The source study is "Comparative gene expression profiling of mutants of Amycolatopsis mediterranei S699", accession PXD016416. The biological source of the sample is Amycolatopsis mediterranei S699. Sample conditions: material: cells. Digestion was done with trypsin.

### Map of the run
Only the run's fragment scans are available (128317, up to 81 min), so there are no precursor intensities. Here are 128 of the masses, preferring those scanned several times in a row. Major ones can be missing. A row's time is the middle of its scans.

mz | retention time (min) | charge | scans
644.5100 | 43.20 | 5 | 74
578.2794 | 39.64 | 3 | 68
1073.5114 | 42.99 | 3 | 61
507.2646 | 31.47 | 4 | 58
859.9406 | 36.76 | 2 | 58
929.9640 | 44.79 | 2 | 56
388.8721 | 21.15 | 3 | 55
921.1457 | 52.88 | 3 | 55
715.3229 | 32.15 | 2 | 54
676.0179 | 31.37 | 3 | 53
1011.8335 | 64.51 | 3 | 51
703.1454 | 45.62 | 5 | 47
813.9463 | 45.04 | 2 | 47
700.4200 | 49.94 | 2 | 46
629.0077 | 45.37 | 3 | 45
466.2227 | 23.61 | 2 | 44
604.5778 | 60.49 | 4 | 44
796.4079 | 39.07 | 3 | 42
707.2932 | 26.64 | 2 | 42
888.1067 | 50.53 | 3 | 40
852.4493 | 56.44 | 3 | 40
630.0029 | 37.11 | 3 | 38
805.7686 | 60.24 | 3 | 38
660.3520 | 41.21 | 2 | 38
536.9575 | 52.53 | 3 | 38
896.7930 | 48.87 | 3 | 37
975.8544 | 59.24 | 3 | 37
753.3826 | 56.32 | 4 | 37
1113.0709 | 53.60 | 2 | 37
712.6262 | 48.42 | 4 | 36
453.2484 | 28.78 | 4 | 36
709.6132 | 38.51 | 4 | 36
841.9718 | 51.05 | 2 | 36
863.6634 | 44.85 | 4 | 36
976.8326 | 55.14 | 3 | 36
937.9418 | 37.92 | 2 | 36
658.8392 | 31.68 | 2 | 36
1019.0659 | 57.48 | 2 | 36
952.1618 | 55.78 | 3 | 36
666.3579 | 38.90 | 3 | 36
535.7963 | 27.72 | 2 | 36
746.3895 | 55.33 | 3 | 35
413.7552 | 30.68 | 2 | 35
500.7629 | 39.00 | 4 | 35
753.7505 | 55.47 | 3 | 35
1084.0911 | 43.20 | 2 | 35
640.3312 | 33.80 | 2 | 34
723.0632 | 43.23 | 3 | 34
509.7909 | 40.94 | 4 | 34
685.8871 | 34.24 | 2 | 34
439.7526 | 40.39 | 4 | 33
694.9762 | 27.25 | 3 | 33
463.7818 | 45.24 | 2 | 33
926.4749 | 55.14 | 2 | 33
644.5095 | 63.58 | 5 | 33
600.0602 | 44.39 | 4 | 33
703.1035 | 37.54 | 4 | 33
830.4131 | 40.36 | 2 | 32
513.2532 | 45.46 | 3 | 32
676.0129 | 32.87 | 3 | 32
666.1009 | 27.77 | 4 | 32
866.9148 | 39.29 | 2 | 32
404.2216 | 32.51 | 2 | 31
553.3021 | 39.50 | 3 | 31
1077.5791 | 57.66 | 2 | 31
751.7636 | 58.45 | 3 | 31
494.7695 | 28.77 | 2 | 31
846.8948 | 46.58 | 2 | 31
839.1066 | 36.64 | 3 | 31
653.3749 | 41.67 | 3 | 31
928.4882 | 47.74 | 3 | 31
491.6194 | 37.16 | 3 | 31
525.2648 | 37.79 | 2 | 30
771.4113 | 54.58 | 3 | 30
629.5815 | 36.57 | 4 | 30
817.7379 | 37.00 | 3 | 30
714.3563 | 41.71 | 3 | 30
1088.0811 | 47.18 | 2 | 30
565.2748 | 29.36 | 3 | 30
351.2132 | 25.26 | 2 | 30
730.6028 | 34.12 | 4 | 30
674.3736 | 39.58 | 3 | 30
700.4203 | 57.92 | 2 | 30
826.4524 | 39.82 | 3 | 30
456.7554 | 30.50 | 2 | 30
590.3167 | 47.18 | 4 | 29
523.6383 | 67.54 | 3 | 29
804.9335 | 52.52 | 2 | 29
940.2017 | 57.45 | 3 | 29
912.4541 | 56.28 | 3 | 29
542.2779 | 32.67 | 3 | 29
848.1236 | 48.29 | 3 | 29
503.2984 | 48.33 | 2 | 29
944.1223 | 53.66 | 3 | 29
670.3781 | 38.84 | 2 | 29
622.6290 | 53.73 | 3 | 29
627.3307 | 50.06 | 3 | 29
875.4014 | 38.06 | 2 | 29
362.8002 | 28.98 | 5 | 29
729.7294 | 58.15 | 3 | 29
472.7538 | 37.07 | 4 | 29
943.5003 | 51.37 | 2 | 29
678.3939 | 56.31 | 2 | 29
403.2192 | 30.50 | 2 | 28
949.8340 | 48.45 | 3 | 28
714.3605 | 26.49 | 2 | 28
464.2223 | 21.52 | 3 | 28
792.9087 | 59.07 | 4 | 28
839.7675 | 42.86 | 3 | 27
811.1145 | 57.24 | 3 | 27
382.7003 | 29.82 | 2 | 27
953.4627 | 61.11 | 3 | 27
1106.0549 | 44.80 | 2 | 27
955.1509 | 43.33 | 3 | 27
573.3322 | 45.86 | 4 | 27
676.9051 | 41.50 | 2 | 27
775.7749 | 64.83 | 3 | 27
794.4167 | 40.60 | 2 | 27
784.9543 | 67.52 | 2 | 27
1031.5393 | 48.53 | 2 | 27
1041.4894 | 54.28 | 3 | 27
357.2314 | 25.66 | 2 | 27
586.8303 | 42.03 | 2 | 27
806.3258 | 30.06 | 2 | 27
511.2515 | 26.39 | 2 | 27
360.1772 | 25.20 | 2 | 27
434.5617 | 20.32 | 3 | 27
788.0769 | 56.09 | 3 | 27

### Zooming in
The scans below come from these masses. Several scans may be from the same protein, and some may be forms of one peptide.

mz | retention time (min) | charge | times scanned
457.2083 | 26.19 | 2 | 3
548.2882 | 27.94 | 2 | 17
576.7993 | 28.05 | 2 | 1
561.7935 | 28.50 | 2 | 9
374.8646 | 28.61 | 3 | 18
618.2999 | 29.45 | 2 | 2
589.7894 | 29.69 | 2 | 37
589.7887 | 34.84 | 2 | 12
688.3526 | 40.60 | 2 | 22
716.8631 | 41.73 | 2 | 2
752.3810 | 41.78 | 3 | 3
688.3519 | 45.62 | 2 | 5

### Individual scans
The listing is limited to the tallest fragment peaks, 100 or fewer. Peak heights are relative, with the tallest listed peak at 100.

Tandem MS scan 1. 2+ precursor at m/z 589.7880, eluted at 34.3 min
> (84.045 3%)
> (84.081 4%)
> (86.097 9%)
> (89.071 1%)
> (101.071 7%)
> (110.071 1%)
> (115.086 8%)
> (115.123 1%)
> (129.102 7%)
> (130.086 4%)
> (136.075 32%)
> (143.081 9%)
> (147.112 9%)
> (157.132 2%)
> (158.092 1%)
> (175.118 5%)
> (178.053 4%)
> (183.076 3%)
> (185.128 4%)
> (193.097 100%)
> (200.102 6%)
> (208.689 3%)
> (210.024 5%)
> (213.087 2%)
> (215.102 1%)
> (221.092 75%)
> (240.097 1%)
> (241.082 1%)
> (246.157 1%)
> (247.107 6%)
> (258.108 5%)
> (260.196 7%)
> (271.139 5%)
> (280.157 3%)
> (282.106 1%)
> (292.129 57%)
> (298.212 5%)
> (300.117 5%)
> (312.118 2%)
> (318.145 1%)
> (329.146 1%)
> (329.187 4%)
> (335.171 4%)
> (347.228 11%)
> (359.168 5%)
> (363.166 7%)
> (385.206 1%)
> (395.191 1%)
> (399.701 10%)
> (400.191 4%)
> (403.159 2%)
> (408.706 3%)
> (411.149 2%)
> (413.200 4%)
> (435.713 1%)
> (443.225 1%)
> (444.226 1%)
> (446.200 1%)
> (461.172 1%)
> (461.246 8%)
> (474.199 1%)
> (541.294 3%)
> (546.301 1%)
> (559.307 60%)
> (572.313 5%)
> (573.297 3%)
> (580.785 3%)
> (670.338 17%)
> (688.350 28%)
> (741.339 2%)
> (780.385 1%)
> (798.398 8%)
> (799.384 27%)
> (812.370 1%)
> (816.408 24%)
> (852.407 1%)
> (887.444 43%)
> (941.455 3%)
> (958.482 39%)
Putative IDs:
  GYAAQEPDSLK [99%]
Explained peaks:
mz,ion
147.112,y1
260.196,y2
347.228,y3
559.307,y5
280.157,y5²⁺
688.350,y6
816.408,y7
408.706,y7²⁺
887.444,y8
444.226,y8²⁺
958.482,y9
221.092,b2
292.129,b3
363.166,b4
129.102,y1-H2O
130.086,y1-NH3
541.294,y5-H2O
670.338,y6-H2O
798.398,y7-H2O
799.384,y7-NH3
399.701,y7-H2O²⁺
400.191,y7-NH3²⁺
435.713,y8-NH3²⁺
941.455,y9-NH3
474.199,b5-NH3
193.097,a2
335.171,a4
580.785,precursor-H2O²⁺
115.086,internal AA-CO
143.081,internal AA
200.102,internal AQ
213.087,internal PD
240.097,internal QE-H2O
258.108,internal QE
271.139,internal AAQ
282.106,internal PDS-H2O
300.117,internal PDS
329.146,internal AQE
413.200,internal PDSL
84.045,immonium E-H2O
84.081,immonium K-NH3
86.097,immonium L/I
101.071,immonium Q
136.075,immonium Y

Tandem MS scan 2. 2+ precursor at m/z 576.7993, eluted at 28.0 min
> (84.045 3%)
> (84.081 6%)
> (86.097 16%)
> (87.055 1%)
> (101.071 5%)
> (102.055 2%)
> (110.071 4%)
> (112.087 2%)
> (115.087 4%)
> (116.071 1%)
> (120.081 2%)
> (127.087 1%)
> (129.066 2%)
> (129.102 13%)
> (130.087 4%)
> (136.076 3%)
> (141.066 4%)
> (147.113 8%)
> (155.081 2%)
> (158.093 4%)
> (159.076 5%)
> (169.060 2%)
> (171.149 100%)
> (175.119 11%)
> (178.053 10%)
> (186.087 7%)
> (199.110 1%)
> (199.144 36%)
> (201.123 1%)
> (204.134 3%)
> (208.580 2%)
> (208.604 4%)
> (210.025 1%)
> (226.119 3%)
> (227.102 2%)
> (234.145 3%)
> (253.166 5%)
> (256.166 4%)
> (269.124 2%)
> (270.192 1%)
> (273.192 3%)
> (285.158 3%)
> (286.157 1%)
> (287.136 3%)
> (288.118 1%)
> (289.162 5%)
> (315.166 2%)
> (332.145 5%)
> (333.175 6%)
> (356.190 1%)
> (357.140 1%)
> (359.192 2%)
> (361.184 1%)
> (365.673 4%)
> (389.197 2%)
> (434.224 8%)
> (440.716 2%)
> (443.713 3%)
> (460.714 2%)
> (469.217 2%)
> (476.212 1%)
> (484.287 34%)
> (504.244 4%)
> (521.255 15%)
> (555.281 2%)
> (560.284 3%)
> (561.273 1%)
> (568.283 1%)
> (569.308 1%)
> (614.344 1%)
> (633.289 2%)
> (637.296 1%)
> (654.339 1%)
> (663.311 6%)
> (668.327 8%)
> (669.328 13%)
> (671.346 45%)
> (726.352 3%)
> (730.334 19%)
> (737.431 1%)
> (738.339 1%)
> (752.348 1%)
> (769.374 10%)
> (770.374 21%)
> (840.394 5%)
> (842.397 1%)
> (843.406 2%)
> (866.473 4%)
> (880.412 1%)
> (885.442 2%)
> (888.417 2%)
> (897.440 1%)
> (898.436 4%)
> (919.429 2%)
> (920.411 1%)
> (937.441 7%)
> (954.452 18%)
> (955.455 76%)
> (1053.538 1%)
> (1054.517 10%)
Putative IDs:
  VVGQTFSTE[Carbamidomethyl]K [75%]
  none of these [25%]
Explained peaks:
mz,ion
147.113,y1
333.175,y2
434.224,y3
521.255,y4
668.327,y5
769.374,y6
897.440,y7
954.452,y8
1053.538,y9
199.144,b2
256.166,b3
129.102,y1-H2O
130.087,y1-NH3
315.166,y2-H2O
752.348,y6-NH3
880.412,y7-NH3
937.441,y8-NH3
469.217,y8-NH3²⁺
171.149,a2
568.283,precursor-NH3²⁺
269.124,internal GQT-H2O
285.158,internal VGQ
287.136,internal GQT
84.045,immonium Q-NH3
84.081,immonium K-NH3
101.071,immonium Q
120.081,immonium F

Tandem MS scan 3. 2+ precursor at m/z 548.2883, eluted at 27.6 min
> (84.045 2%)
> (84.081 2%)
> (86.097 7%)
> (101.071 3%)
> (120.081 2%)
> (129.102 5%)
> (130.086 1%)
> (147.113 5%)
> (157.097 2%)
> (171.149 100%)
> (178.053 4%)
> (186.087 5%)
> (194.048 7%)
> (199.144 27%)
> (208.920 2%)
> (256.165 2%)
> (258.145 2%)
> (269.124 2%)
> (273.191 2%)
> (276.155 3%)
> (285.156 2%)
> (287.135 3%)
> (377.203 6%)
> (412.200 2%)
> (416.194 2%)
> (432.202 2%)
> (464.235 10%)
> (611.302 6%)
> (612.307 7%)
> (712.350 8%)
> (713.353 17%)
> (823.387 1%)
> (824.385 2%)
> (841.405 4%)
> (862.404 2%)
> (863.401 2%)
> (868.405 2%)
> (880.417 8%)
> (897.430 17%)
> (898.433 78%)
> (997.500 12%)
Putative IDs:
  VVGQTFSTEK [99%]
Explained peaks:
mz,ion
147.113,y1
276.155,y2
377.203,y3
464.235,y4
611.302,y5
712.350,y6
897.430,y8
199.144,b2
256.165,b3
129.102,y1-H2O
130.086,y1-NH3
258.145,y2-H2O
823.387,y7-NH3
171.149,a2
157.097,internal VG
186.087,internal GQ
269.124,internal GQT-H2O
285.156,internal VGQ
287.135,internal GQT
84.045,immonium E-H2O
84.081,immonium K-NH3
101.071,immonium Q
120.081,immonium F

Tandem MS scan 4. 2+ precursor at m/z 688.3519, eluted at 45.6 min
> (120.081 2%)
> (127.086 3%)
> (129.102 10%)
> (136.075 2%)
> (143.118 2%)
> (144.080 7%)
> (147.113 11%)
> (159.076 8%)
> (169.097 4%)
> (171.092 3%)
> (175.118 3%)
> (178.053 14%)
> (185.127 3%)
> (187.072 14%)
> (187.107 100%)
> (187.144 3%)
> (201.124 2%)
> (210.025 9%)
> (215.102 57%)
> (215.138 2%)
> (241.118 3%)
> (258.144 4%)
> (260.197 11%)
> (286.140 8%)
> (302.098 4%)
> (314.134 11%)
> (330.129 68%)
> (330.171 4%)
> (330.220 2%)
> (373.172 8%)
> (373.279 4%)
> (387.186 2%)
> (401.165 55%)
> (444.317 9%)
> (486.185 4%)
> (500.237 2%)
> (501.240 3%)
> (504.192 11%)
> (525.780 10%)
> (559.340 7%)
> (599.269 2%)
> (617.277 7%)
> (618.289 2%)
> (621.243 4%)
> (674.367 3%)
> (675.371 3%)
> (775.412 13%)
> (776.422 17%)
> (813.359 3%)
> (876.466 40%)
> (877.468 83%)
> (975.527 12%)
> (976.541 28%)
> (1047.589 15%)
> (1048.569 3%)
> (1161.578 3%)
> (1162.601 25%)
Putative IDs:
  DVDAVTTDDAILK [99%]
Explained peaks:
mz,ion
147.113,y1
260.197,y2
373.279,y3
444.317,y4
559.340,y5
674.367,y6
775.412,y7
876.466,y8
975.527,y9
215.102,b2
330.129,b3
401.165,b4
500.237,b5
129.102,y1-H2O
187.107,a2
373.172,a4
159.076,internal DA-CO
185.127,internal AI
187.072,internal DA
201.124,internal VT
286.140,internal VDA
302.098,internal DDA
387.186,internal DAVT

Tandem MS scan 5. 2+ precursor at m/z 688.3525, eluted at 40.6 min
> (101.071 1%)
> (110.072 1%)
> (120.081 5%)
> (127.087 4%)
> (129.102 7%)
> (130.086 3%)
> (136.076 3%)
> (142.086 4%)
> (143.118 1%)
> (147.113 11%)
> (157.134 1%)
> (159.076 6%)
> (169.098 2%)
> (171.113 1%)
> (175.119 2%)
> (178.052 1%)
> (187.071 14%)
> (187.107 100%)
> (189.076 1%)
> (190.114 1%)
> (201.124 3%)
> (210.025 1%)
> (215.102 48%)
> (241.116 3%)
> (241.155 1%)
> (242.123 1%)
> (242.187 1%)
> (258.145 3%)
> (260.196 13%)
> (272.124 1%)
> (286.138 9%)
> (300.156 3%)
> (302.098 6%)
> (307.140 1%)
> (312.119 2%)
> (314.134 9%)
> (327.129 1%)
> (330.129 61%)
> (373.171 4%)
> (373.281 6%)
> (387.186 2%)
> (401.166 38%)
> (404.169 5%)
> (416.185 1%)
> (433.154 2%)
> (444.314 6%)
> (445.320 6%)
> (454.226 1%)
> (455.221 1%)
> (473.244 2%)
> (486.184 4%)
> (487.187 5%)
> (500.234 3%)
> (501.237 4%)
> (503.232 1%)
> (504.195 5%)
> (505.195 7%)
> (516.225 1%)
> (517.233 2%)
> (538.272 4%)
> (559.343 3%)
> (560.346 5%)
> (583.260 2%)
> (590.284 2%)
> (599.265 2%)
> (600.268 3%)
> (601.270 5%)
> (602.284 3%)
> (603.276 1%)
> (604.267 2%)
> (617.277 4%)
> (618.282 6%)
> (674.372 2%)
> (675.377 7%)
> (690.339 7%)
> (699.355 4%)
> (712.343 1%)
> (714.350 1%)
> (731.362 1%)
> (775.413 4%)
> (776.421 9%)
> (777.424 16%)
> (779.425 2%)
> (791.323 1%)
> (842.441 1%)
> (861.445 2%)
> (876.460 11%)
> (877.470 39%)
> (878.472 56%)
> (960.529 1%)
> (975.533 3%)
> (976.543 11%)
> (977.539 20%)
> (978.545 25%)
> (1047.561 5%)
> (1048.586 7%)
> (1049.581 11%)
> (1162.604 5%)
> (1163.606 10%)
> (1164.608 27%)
Same precursor as scan 4, but 5 min earlier. The peaks in common include that scan's y2, y3, y4, y5, y6, y7, y8 and y9.
Putative IDs:
  DVDAVTTDDAILK [99%]
Explained peaks:
mz,ion
147.113,y1
260.196,y2
373.281,y3
444.314,y4
559.343,y5
674.372,y6
775.413,y7
876.460,y8
975.533,y9
215.102,b2
330.129,b3
401.166,b4
500.234,b5
129.102,y1-H2O
130.086,y1-NH3
242.187,y2-H2O
312.119,b3-H2O
187.107,a2
373.171,a4
143.118,internal AV-CO
159.076,internal DA-CO
171.113,internal AV
187.071,internal DA
201.124,internal VT
286.138,internal VDA
300.156,internal DAI
302.098,internal DDA
387.186,internal DAVT
433.154,internal TTDD

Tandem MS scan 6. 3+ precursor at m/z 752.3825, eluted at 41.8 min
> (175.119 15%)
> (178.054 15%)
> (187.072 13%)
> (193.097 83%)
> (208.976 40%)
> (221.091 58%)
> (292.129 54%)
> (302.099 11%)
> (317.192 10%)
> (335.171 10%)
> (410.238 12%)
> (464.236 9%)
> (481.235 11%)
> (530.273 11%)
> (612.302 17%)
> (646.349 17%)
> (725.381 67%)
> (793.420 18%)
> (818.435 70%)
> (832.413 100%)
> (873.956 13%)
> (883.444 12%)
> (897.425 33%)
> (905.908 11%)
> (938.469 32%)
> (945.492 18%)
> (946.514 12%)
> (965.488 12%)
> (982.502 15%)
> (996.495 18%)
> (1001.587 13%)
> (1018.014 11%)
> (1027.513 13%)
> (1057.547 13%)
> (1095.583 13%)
Against scan 1, this peptide measures about 1076.56 Da heavier. Shared peaks include that scan's b2 and b3. Shifted by that mass, divided by the ion's charge: that scan's y5²⁺ to 818.435 (y15²⁺ here), y8²⁺ to 982.502 (y18²⁺ here).
Putative IDs:
  GYAAQEPDSLKVVGQTFSTEK [90%]
Explained peaks:
mz,ion
464.236,y4
897.425,y8
996.495,y9
1095.583,y10
818.435,y15²⁺
982.502,y18²⁺
1018.014,y19²⁺
221.091,b2
292.129,b3
873.956,y16-H2O²⁺
938.469,y17-NH3²⁺
193.097,a2

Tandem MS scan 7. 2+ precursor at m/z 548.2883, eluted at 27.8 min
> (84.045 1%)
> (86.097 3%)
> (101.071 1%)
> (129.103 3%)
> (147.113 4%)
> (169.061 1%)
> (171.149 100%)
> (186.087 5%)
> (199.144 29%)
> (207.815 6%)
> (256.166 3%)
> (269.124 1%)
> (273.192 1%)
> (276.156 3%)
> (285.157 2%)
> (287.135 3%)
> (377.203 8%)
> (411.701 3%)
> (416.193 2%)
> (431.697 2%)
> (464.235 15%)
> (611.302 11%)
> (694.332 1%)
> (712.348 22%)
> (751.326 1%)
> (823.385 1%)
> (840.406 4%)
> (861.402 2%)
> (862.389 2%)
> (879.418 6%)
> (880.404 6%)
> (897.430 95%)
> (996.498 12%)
Same precursor as scan 3 and at about the same time. Shared peaks include that scan's b3, y1, y2, y3, y4, y5, y6 and y8.
Putative IDs:
  VVGQTFSTEK [99%]
Explained peaks:
mz,ion
147.113,y1
276.156,y2
377.203,y3
464.235,y4
611.302,y5
712.348,y6
840.406,y7
897.430,y8
996.498,y9
199.144,b2
256.166,b3
129.103,y1-H2O
694.332,y6-H2O
823.385,y7-NH3
411.701,y7-H2O²⁺
879.418,y8-H2O
880.404,y8-NH3
171.149,a2
186.087,internal GQ
269.124,internal GQT-H2O
285.157,internal VGQ
287.135,internal GQT
84.045,immonium E-H2O
101.071,immonium Q

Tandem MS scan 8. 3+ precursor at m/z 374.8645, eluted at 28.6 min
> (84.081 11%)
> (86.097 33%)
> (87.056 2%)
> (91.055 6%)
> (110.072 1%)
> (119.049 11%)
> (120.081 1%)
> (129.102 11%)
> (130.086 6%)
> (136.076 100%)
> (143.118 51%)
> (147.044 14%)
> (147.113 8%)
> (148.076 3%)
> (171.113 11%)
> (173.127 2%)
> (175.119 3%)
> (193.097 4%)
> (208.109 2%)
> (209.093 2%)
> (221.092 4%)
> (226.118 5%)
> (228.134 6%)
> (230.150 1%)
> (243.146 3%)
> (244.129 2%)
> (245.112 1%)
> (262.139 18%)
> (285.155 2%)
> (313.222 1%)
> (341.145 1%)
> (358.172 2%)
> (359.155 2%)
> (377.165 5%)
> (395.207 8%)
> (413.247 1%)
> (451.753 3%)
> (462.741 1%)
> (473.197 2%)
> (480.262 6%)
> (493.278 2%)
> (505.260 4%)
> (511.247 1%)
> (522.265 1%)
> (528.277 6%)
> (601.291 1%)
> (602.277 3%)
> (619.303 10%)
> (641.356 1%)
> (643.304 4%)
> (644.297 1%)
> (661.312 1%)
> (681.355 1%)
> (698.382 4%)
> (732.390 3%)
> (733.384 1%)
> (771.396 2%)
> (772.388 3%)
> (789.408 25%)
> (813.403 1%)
Putative IDs:
  YGIGLNKDDK [99%]
Explained peaks:
mz,ion
147.113,y1
262.139,y2
377.165,y3
505.260,y4
619.303,y5
732.390,y6
789.408,y7
395.207,y7²⁺
451.753,y8²⁺
480.262,y9²⁺
221.092,b2
129.102,y1-H2O
130.086,y1-NH3
244.129,y2-H2O
245.112,y2-NH3
359.155,y3-H2O
602.277,y5-NH3
771.396,y7-H2O
772.388,y7-NH3
601.291,b6-NH3
193.097,a2
143.118,internal GI-CO
171.113,internal GI
228.134,internal LN
243.146,internal NK
285.155,internal GLN
358.172,internal NKD
413.247,internal GLNK
473.197,internal NKDD
84.081,immonium K-NH3
86.097,immonium L/I
87.056,immonium N
136.076,immonium Y

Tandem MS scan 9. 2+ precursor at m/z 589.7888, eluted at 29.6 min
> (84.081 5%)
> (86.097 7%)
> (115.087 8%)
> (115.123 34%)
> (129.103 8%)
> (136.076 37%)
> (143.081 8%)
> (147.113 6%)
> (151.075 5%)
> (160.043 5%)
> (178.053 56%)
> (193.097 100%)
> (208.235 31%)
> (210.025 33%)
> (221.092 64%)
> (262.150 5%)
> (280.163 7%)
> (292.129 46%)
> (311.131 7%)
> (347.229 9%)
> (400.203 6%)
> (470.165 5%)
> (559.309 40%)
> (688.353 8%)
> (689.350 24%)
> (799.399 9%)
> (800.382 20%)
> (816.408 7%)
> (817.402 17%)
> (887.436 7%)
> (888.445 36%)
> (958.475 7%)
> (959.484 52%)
The same precursor as scan 1, but 5 min earlier. Recurring here: that scan's b2, b3, y1, y3, y5, y6, y7 and y9.
Putative IDs:
  GYAAQEPDSLK [99%]
Explained peaks:
mz,ion
147.113,y1
347.229,y3
559.309,y5
688.353,y6
816.408,y7
958.475,y9
221.092,b2
292.129,b3
129.103,y1-H2O
193.097,a2
115.087,internal AA-CO
143.081,internal AA
84.081,immonium K-NH3
86.097,immonium L/I
136.076,immonium Y

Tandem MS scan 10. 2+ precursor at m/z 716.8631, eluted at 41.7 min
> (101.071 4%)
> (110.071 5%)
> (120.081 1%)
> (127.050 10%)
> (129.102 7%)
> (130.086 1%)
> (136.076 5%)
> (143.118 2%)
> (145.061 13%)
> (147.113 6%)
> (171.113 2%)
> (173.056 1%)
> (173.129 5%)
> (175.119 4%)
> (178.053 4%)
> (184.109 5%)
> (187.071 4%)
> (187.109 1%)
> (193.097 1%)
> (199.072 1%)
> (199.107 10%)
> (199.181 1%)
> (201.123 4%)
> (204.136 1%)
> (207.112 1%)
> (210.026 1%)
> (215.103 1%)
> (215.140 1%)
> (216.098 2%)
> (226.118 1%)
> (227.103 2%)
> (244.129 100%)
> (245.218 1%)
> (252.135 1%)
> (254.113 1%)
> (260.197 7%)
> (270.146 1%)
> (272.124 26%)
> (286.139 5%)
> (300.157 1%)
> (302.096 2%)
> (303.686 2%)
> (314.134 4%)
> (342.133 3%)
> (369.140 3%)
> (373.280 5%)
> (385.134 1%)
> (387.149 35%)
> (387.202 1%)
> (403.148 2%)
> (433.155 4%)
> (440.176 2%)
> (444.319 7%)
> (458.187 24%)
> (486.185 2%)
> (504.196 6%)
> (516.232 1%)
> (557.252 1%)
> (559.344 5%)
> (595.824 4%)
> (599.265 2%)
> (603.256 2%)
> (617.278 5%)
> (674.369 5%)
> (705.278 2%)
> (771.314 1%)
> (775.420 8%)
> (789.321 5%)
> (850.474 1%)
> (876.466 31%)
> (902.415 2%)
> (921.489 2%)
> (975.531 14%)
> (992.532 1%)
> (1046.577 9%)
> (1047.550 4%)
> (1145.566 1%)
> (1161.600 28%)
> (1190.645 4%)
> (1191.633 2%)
Putative IDs:
  D[Carbamidomethyl]VDAVTTDDAILK [45%]
  [Carbamidomethyl]-DVDAVTTDDAILK [45%]
Explained peaks, assuming the first:
mz,ion
147.113,y1
260.197,y2
373.280,y3
444.319,y4
559.344,y5
674.369,y6
775.420,y7
876.466,y8
975.531,y9
1046.577,y10
1161.600,y11
272.124,b2
387.149,b3
458.187,b4
557.252,b5
129.102,y1-H2O
130.086,y1-NH3
254.113,b2-H2O
369.140,b3-H2O
440.176,b4-H2O
145.061,a1
244.129,a2
143.118,internal AV-CO
171.113,internal AV
173.129,internal VT-CO
187.071,internal DA
187.109,internal VD-CO
201.123,internal VT
215.103,internal VD
286.139,internal VDA
300.157,internal DAI
302.096,internal DDA
403.148,internal TDDA
433.155,internal TTDD

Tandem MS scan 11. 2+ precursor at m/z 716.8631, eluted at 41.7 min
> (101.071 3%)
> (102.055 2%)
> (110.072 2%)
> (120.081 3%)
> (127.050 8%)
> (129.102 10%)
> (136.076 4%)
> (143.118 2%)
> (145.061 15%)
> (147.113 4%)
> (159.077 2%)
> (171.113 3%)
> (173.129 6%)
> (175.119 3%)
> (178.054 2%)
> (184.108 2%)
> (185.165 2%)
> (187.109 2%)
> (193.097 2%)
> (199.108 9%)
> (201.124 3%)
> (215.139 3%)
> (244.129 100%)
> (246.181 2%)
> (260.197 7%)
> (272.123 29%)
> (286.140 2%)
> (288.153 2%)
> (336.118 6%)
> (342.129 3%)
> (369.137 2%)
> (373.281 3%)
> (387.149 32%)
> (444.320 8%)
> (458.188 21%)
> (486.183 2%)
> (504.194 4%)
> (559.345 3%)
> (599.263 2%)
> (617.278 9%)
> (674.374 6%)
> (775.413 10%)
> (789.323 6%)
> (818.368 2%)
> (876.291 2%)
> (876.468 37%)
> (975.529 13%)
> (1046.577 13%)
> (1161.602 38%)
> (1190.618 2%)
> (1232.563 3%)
Compared with scan 5, this peptide measures about 57.02 Da heavier. Shared peaks include scan 5's y2, y3, y4, y5, y6, y7, y8 and y9. Shifted by that mass: that scan's b2 to 272.123, b3 to 387.149, b4 to 458.188.
Putative IDs:
  D[Carbamidomethyl]VDAVTTDDAILK [50%]
  [Carbamidomethyl]-DVDAVTTDDAILK [20%]
  none of these [30%]
Explained peaks, assuming the first:
mz,ion
147.113,y1
260.197,y2
373.281,y3
444.320,y4
559.345,y5
674.374,y6
775.413,y7
876.468,y8
975.529,y9
1046.577,y10
1161.602,y11
272.123,b2
387.149,b3
458.188,b4
129.102,y1-H2O
369.137,b3-H2O
145.061,a1
244.129,a2
143.118,internal AV-CO
171.113,internal AV
173.129,internal VT-CO
201.124,internal VT
286.140,internal VDA

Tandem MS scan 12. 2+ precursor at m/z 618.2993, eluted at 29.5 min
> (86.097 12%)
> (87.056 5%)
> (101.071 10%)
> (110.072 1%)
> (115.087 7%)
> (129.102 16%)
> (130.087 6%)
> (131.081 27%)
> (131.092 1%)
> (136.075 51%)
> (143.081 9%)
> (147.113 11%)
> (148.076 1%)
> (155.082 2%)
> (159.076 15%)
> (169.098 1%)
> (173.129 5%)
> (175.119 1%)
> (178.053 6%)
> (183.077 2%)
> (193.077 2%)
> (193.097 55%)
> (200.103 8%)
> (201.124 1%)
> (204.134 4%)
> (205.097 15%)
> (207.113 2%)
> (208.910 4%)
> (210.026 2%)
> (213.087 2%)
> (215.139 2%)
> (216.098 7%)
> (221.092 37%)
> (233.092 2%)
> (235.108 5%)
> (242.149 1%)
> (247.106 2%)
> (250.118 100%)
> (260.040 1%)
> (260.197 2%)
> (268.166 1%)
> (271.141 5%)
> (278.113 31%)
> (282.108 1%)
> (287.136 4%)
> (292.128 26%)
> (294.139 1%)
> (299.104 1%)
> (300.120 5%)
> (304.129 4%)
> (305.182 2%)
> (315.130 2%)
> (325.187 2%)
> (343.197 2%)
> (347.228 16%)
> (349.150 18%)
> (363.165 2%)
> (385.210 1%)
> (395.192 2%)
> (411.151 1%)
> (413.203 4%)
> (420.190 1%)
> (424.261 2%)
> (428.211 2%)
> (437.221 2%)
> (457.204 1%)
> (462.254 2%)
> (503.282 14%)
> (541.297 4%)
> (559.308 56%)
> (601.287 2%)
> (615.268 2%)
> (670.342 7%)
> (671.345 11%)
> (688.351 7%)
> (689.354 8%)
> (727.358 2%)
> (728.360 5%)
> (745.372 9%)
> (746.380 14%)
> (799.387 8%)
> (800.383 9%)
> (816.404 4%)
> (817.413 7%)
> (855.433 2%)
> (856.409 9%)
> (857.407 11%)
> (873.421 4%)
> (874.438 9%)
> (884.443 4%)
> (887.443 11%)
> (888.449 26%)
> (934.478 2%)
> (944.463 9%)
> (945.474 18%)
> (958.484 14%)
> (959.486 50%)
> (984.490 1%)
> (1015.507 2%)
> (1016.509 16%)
Against scan 9, this peptide measures about 57.02 Da heavier. The peaks in common include that scan's y1, y3, y5, y6, y7 and y9. Shifted by that mass: scan 9's b2 to 278.113, b3 to 349.150.
Putative IDs:
  [Carbamidomethyl]-GYAAQEPDSLK [60%]
  GYAAQE[Carbamidomethyl]PDSLK [15%]
  none of these [25%]
Explained peaks, assuming the first:
mz,ion
147.113,y1
260.197,y2
347.228,y3
462.254,y4
559.308,y5
688.351,y6
816.404,y7
887.443,y8
958.484,y9
278.113,b2
349.150,b3
420.190,b4
129.102,y1-H2O
130.087,y1-NH3
541.297,y5-H2O
670.342,y6-H2O
799.387,y7-NH3
87.056,a1
250.118,a2
271.141,internal AAQ
282.108,internal PDS-H2O
300.120,internal PDS
413.203,internal PDSL
86.097,immonium L/I
101.071,immonium Q
136.075,immonium Y
131.092,y1-NH3 iso1

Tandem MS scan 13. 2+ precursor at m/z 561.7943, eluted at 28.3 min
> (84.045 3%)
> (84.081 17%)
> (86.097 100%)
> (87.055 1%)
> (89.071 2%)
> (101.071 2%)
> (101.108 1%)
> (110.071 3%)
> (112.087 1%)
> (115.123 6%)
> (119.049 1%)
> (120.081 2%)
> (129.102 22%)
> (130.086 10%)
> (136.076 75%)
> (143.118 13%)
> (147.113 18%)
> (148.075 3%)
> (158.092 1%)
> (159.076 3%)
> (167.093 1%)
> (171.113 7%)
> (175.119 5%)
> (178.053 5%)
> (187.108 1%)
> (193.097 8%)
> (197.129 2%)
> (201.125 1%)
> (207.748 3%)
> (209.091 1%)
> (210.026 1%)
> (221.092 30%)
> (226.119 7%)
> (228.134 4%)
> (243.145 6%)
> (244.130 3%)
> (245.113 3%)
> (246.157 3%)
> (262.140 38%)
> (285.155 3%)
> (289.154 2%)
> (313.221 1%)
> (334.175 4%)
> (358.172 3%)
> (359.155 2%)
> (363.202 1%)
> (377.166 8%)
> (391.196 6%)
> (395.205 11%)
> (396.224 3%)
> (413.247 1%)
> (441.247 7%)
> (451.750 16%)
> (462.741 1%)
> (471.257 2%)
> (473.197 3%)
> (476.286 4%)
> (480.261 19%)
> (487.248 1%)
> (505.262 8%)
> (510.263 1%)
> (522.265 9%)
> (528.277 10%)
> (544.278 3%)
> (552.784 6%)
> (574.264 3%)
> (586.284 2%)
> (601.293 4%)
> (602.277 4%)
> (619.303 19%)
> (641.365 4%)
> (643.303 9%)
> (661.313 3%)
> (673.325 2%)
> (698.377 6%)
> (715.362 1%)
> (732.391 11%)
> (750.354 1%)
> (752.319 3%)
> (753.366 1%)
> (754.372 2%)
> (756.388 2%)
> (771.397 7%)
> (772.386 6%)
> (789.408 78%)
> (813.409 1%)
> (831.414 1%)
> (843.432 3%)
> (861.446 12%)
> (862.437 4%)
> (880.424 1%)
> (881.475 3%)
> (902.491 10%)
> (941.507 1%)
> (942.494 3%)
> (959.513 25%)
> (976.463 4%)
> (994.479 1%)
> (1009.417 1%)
The same neutral mass as scan 8, in a different charge state and at about the same time. Shared peaks include scan 8's y3, y4, y5, y6, y7, y7²⁺, y8²⁺ and y9²⁺.
Putative IDs:
  YGIGLNKDDK [99%]
Explained peaks:
mz,ion
147.113,y1
262.140,y2
377.166,y3
505.262,y4
619.303,y5
732.391,y6
789.408,y7
395.205,y7²⁺
902.491,y8
451.750,y8²⁺
959.513,y9
480.261,y9²⁺
221.092,b2
334.175,b3
391.196,b4
861.446,b8
976.463,b9
129.102,y1-H2O
130.086,y1-NH3
244.130,y2-H2O
245.113,y2-NH3
359.155,y3-H2O
487.248,y4-H2O
602.277,y5-NH3
715.362,y6-NH3
771.397,y7-H2O
772.386,y7-NH3
941.507,y9-H2O
942.494,y9-NH3
471.257,y9-H2O²⁺
601.293,b6-NH3
843.432,b8-H2O
193.097,a2
363.202,a4
552.784,precursor-H2O²⁺
143.118,internal GI-CO
171.113,internal GI
228.134,internal LN
243.145,internal NK
285.155,internal GLN
358.172,internal NKD
413.247,internal GLNK
473.197,internal NKDD
84.081,immonium K-NH3
86.097,immonium L/I
87.055,immonium N
101.108,immonium K
136.076,immonium Y

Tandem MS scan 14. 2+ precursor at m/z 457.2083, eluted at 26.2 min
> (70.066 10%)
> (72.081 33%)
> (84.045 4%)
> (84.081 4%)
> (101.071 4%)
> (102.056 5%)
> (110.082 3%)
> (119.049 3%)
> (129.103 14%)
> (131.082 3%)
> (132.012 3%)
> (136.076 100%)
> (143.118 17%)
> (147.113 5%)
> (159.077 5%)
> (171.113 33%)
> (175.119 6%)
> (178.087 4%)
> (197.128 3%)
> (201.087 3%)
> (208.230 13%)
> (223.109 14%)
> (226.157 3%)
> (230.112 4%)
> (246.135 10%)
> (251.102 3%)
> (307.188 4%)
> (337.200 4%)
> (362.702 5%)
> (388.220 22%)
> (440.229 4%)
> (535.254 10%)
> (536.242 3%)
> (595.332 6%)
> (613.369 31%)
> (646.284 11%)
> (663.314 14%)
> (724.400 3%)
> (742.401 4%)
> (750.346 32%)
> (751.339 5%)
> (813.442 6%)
Putative IDs:
  YSQC[Carbamidomethyl]VEK [90%]
Explained peaks:
mz,ion
147.113,y1
535.254,y4
663.314,y5
750.346,y6
251.102,b2
129.103,y1-H2O
646.284,y5-NH3
223.109,a2
72.081,immonium V
84.045,immonium E-H2O
84.081,immonium K-NH3
101.071,immonium Q
102.056,immonium E
136.076,immonium Y

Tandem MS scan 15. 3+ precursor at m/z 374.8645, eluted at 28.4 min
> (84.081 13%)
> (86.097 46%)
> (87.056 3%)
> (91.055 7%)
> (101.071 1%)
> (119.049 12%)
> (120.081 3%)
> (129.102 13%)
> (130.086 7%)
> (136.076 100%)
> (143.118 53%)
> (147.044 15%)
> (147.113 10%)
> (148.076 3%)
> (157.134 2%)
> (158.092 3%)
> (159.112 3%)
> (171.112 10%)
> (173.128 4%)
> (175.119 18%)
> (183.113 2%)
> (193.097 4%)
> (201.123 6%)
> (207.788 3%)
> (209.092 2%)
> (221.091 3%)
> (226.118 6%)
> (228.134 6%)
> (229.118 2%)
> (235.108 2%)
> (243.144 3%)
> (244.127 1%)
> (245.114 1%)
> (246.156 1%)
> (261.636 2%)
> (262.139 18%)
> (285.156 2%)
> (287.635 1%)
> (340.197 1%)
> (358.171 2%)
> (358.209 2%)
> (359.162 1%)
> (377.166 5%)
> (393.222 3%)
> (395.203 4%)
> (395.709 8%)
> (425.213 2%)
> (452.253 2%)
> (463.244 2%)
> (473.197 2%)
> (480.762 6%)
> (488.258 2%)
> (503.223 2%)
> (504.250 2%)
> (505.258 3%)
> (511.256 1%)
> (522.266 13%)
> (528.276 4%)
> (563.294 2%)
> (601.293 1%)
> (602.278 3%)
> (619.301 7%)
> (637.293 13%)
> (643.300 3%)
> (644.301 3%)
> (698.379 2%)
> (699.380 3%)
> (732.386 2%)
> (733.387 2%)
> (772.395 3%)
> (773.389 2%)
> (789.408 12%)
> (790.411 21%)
The same precursor as scan 8 and at about the same time. Recurring here: that scan's y1, y2, y3, y4, y5, y6, y7 and y7²⁺.
Putative IDs:
  YGIGLNKDDK [99%]
Explained peaks:
mz,ion
147.113,y1
262.139,y2
377.166,y3
505.258,y4
619.301,y5
732.386,y6
789.408,y7
395.203,y7²⁺
221.091,b2
129.102,y1-H2O
130.086,y1-NH3
244.127,y2-H2O
245.114,y2-NH3
602.278,y5-NH3
601.293,b6-NH3
193.097,a2
143.118,internal GI-CO
171.112,internal GI
228.134,internal LN
243.144,internal NK
285.156,internal GLN
358.171,internal NKD
473.197,internal NKDD
84.081,immonium K-NH3
86.097,immonium L/I
87.056,immonium N
136.076,immonium Y

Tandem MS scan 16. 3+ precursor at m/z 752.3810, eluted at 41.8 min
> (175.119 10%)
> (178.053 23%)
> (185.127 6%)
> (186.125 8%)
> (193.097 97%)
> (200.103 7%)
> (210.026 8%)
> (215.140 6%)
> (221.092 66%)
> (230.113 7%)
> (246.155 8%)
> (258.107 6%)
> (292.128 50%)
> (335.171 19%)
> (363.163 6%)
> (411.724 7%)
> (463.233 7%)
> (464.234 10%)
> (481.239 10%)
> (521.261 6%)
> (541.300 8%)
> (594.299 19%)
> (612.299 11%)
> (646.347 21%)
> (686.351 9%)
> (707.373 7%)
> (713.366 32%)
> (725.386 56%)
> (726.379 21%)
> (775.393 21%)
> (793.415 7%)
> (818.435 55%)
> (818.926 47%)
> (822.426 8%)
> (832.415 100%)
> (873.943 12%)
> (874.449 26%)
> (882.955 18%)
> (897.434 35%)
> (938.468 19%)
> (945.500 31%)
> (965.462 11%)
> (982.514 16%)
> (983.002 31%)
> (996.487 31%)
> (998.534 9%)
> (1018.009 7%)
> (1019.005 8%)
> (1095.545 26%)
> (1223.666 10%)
The same precursor as scan 6 and at about the same time. The peaks in common include scan 6's b2, b3, y4, y8, y9, y15²⁺, y18²⁺ and y19²⁺.
Putative IDs:
  GYAAQEPDSLKVVGQTFSTEK [90%]
Explained peaks:
mz,ion
464.234,y4
897.434,y8
996.487,y9
1223.666,y11
818.435,y15²⁺
882.955,y16²⁺
982.514,y18²⁺
1018.009,y19²⁺
221.092,b2
292.128,b3
363.163,b4
873.943,y16-H2O²⁺
874.449,y16-NH3²⁺
938.468,y17-NH3²⁺
193.097,a2
335.171,a4
200.103,internal AQ
230.113,internal QT
258.107,internal QE
541.300,internal PDSLK

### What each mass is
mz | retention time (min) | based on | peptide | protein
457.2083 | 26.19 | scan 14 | YSQC[Carbamidomethyl]VEK | ABC transporter substrate-binding protein (A0A9R0NUI9)
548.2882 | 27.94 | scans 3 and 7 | VVGQTFSTEK | ABC transporter substrate-binding protein (A0A9R0NUI9)
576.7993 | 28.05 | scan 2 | VVGQTFSTE[Carbamidomethyl]K (uncertain) | ABC transporter substrate-binding protein (A0A9R0NUI9), if the peptide is right
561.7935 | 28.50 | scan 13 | YGIGLNKDDK | ABC transporter substrate-binding protein (A0A9R0NUI9)
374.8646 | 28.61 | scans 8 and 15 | YGIGLNKDDK | ABC transporter substrate-binding protein (A0A9R0NUI9)
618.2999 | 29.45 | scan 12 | [Carbamidomethyl]-GYAAQEPDSLK (uncertain) | ABC transporter substrate-binding protein (A0A9R0NUI9), if the peptide is right
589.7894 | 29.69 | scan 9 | GYAAQEPDSLK | ABC transporter substrate-binding protein (A0A9R0NUI9)
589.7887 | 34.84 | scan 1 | GYAAQEPDSLK | ABC transporter substrate-binding protein (A0A9R0NUI9)
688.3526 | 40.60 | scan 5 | DVDAVTTDDAILK | ABC transporter substrate-binding protein (A0A9R0NUI9)
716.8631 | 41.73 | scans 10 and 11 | D[Carbamidomethyl]VDAVTTDDAILK (uncertain) | ABC transporter substrate-binding protein (A0A9R0NUI9), if the peptide is right
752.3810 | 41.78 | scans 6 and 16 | GYAAQEPDSLKVVGQTFSTEK | ABC transporter substrate-binding protein (A0A9R0NUI9)
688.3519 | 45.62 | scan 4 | DVDAVTTDDAILK | ABC transporter substrate-binding protein (A0A9R0NUI9)

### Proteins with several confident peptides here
- Scans 1, 3, 4, 5, 6, 7, 8, 9, 10, 13, 14, 15 and 16: 6 peptides of ABC transporter substrate-binding protein (RAM_12015, A0A9R0NUI9). These scans cover residues 212-218 and 223-266 of its 308 residues. Scans 2, 11 and 12 may belong here too.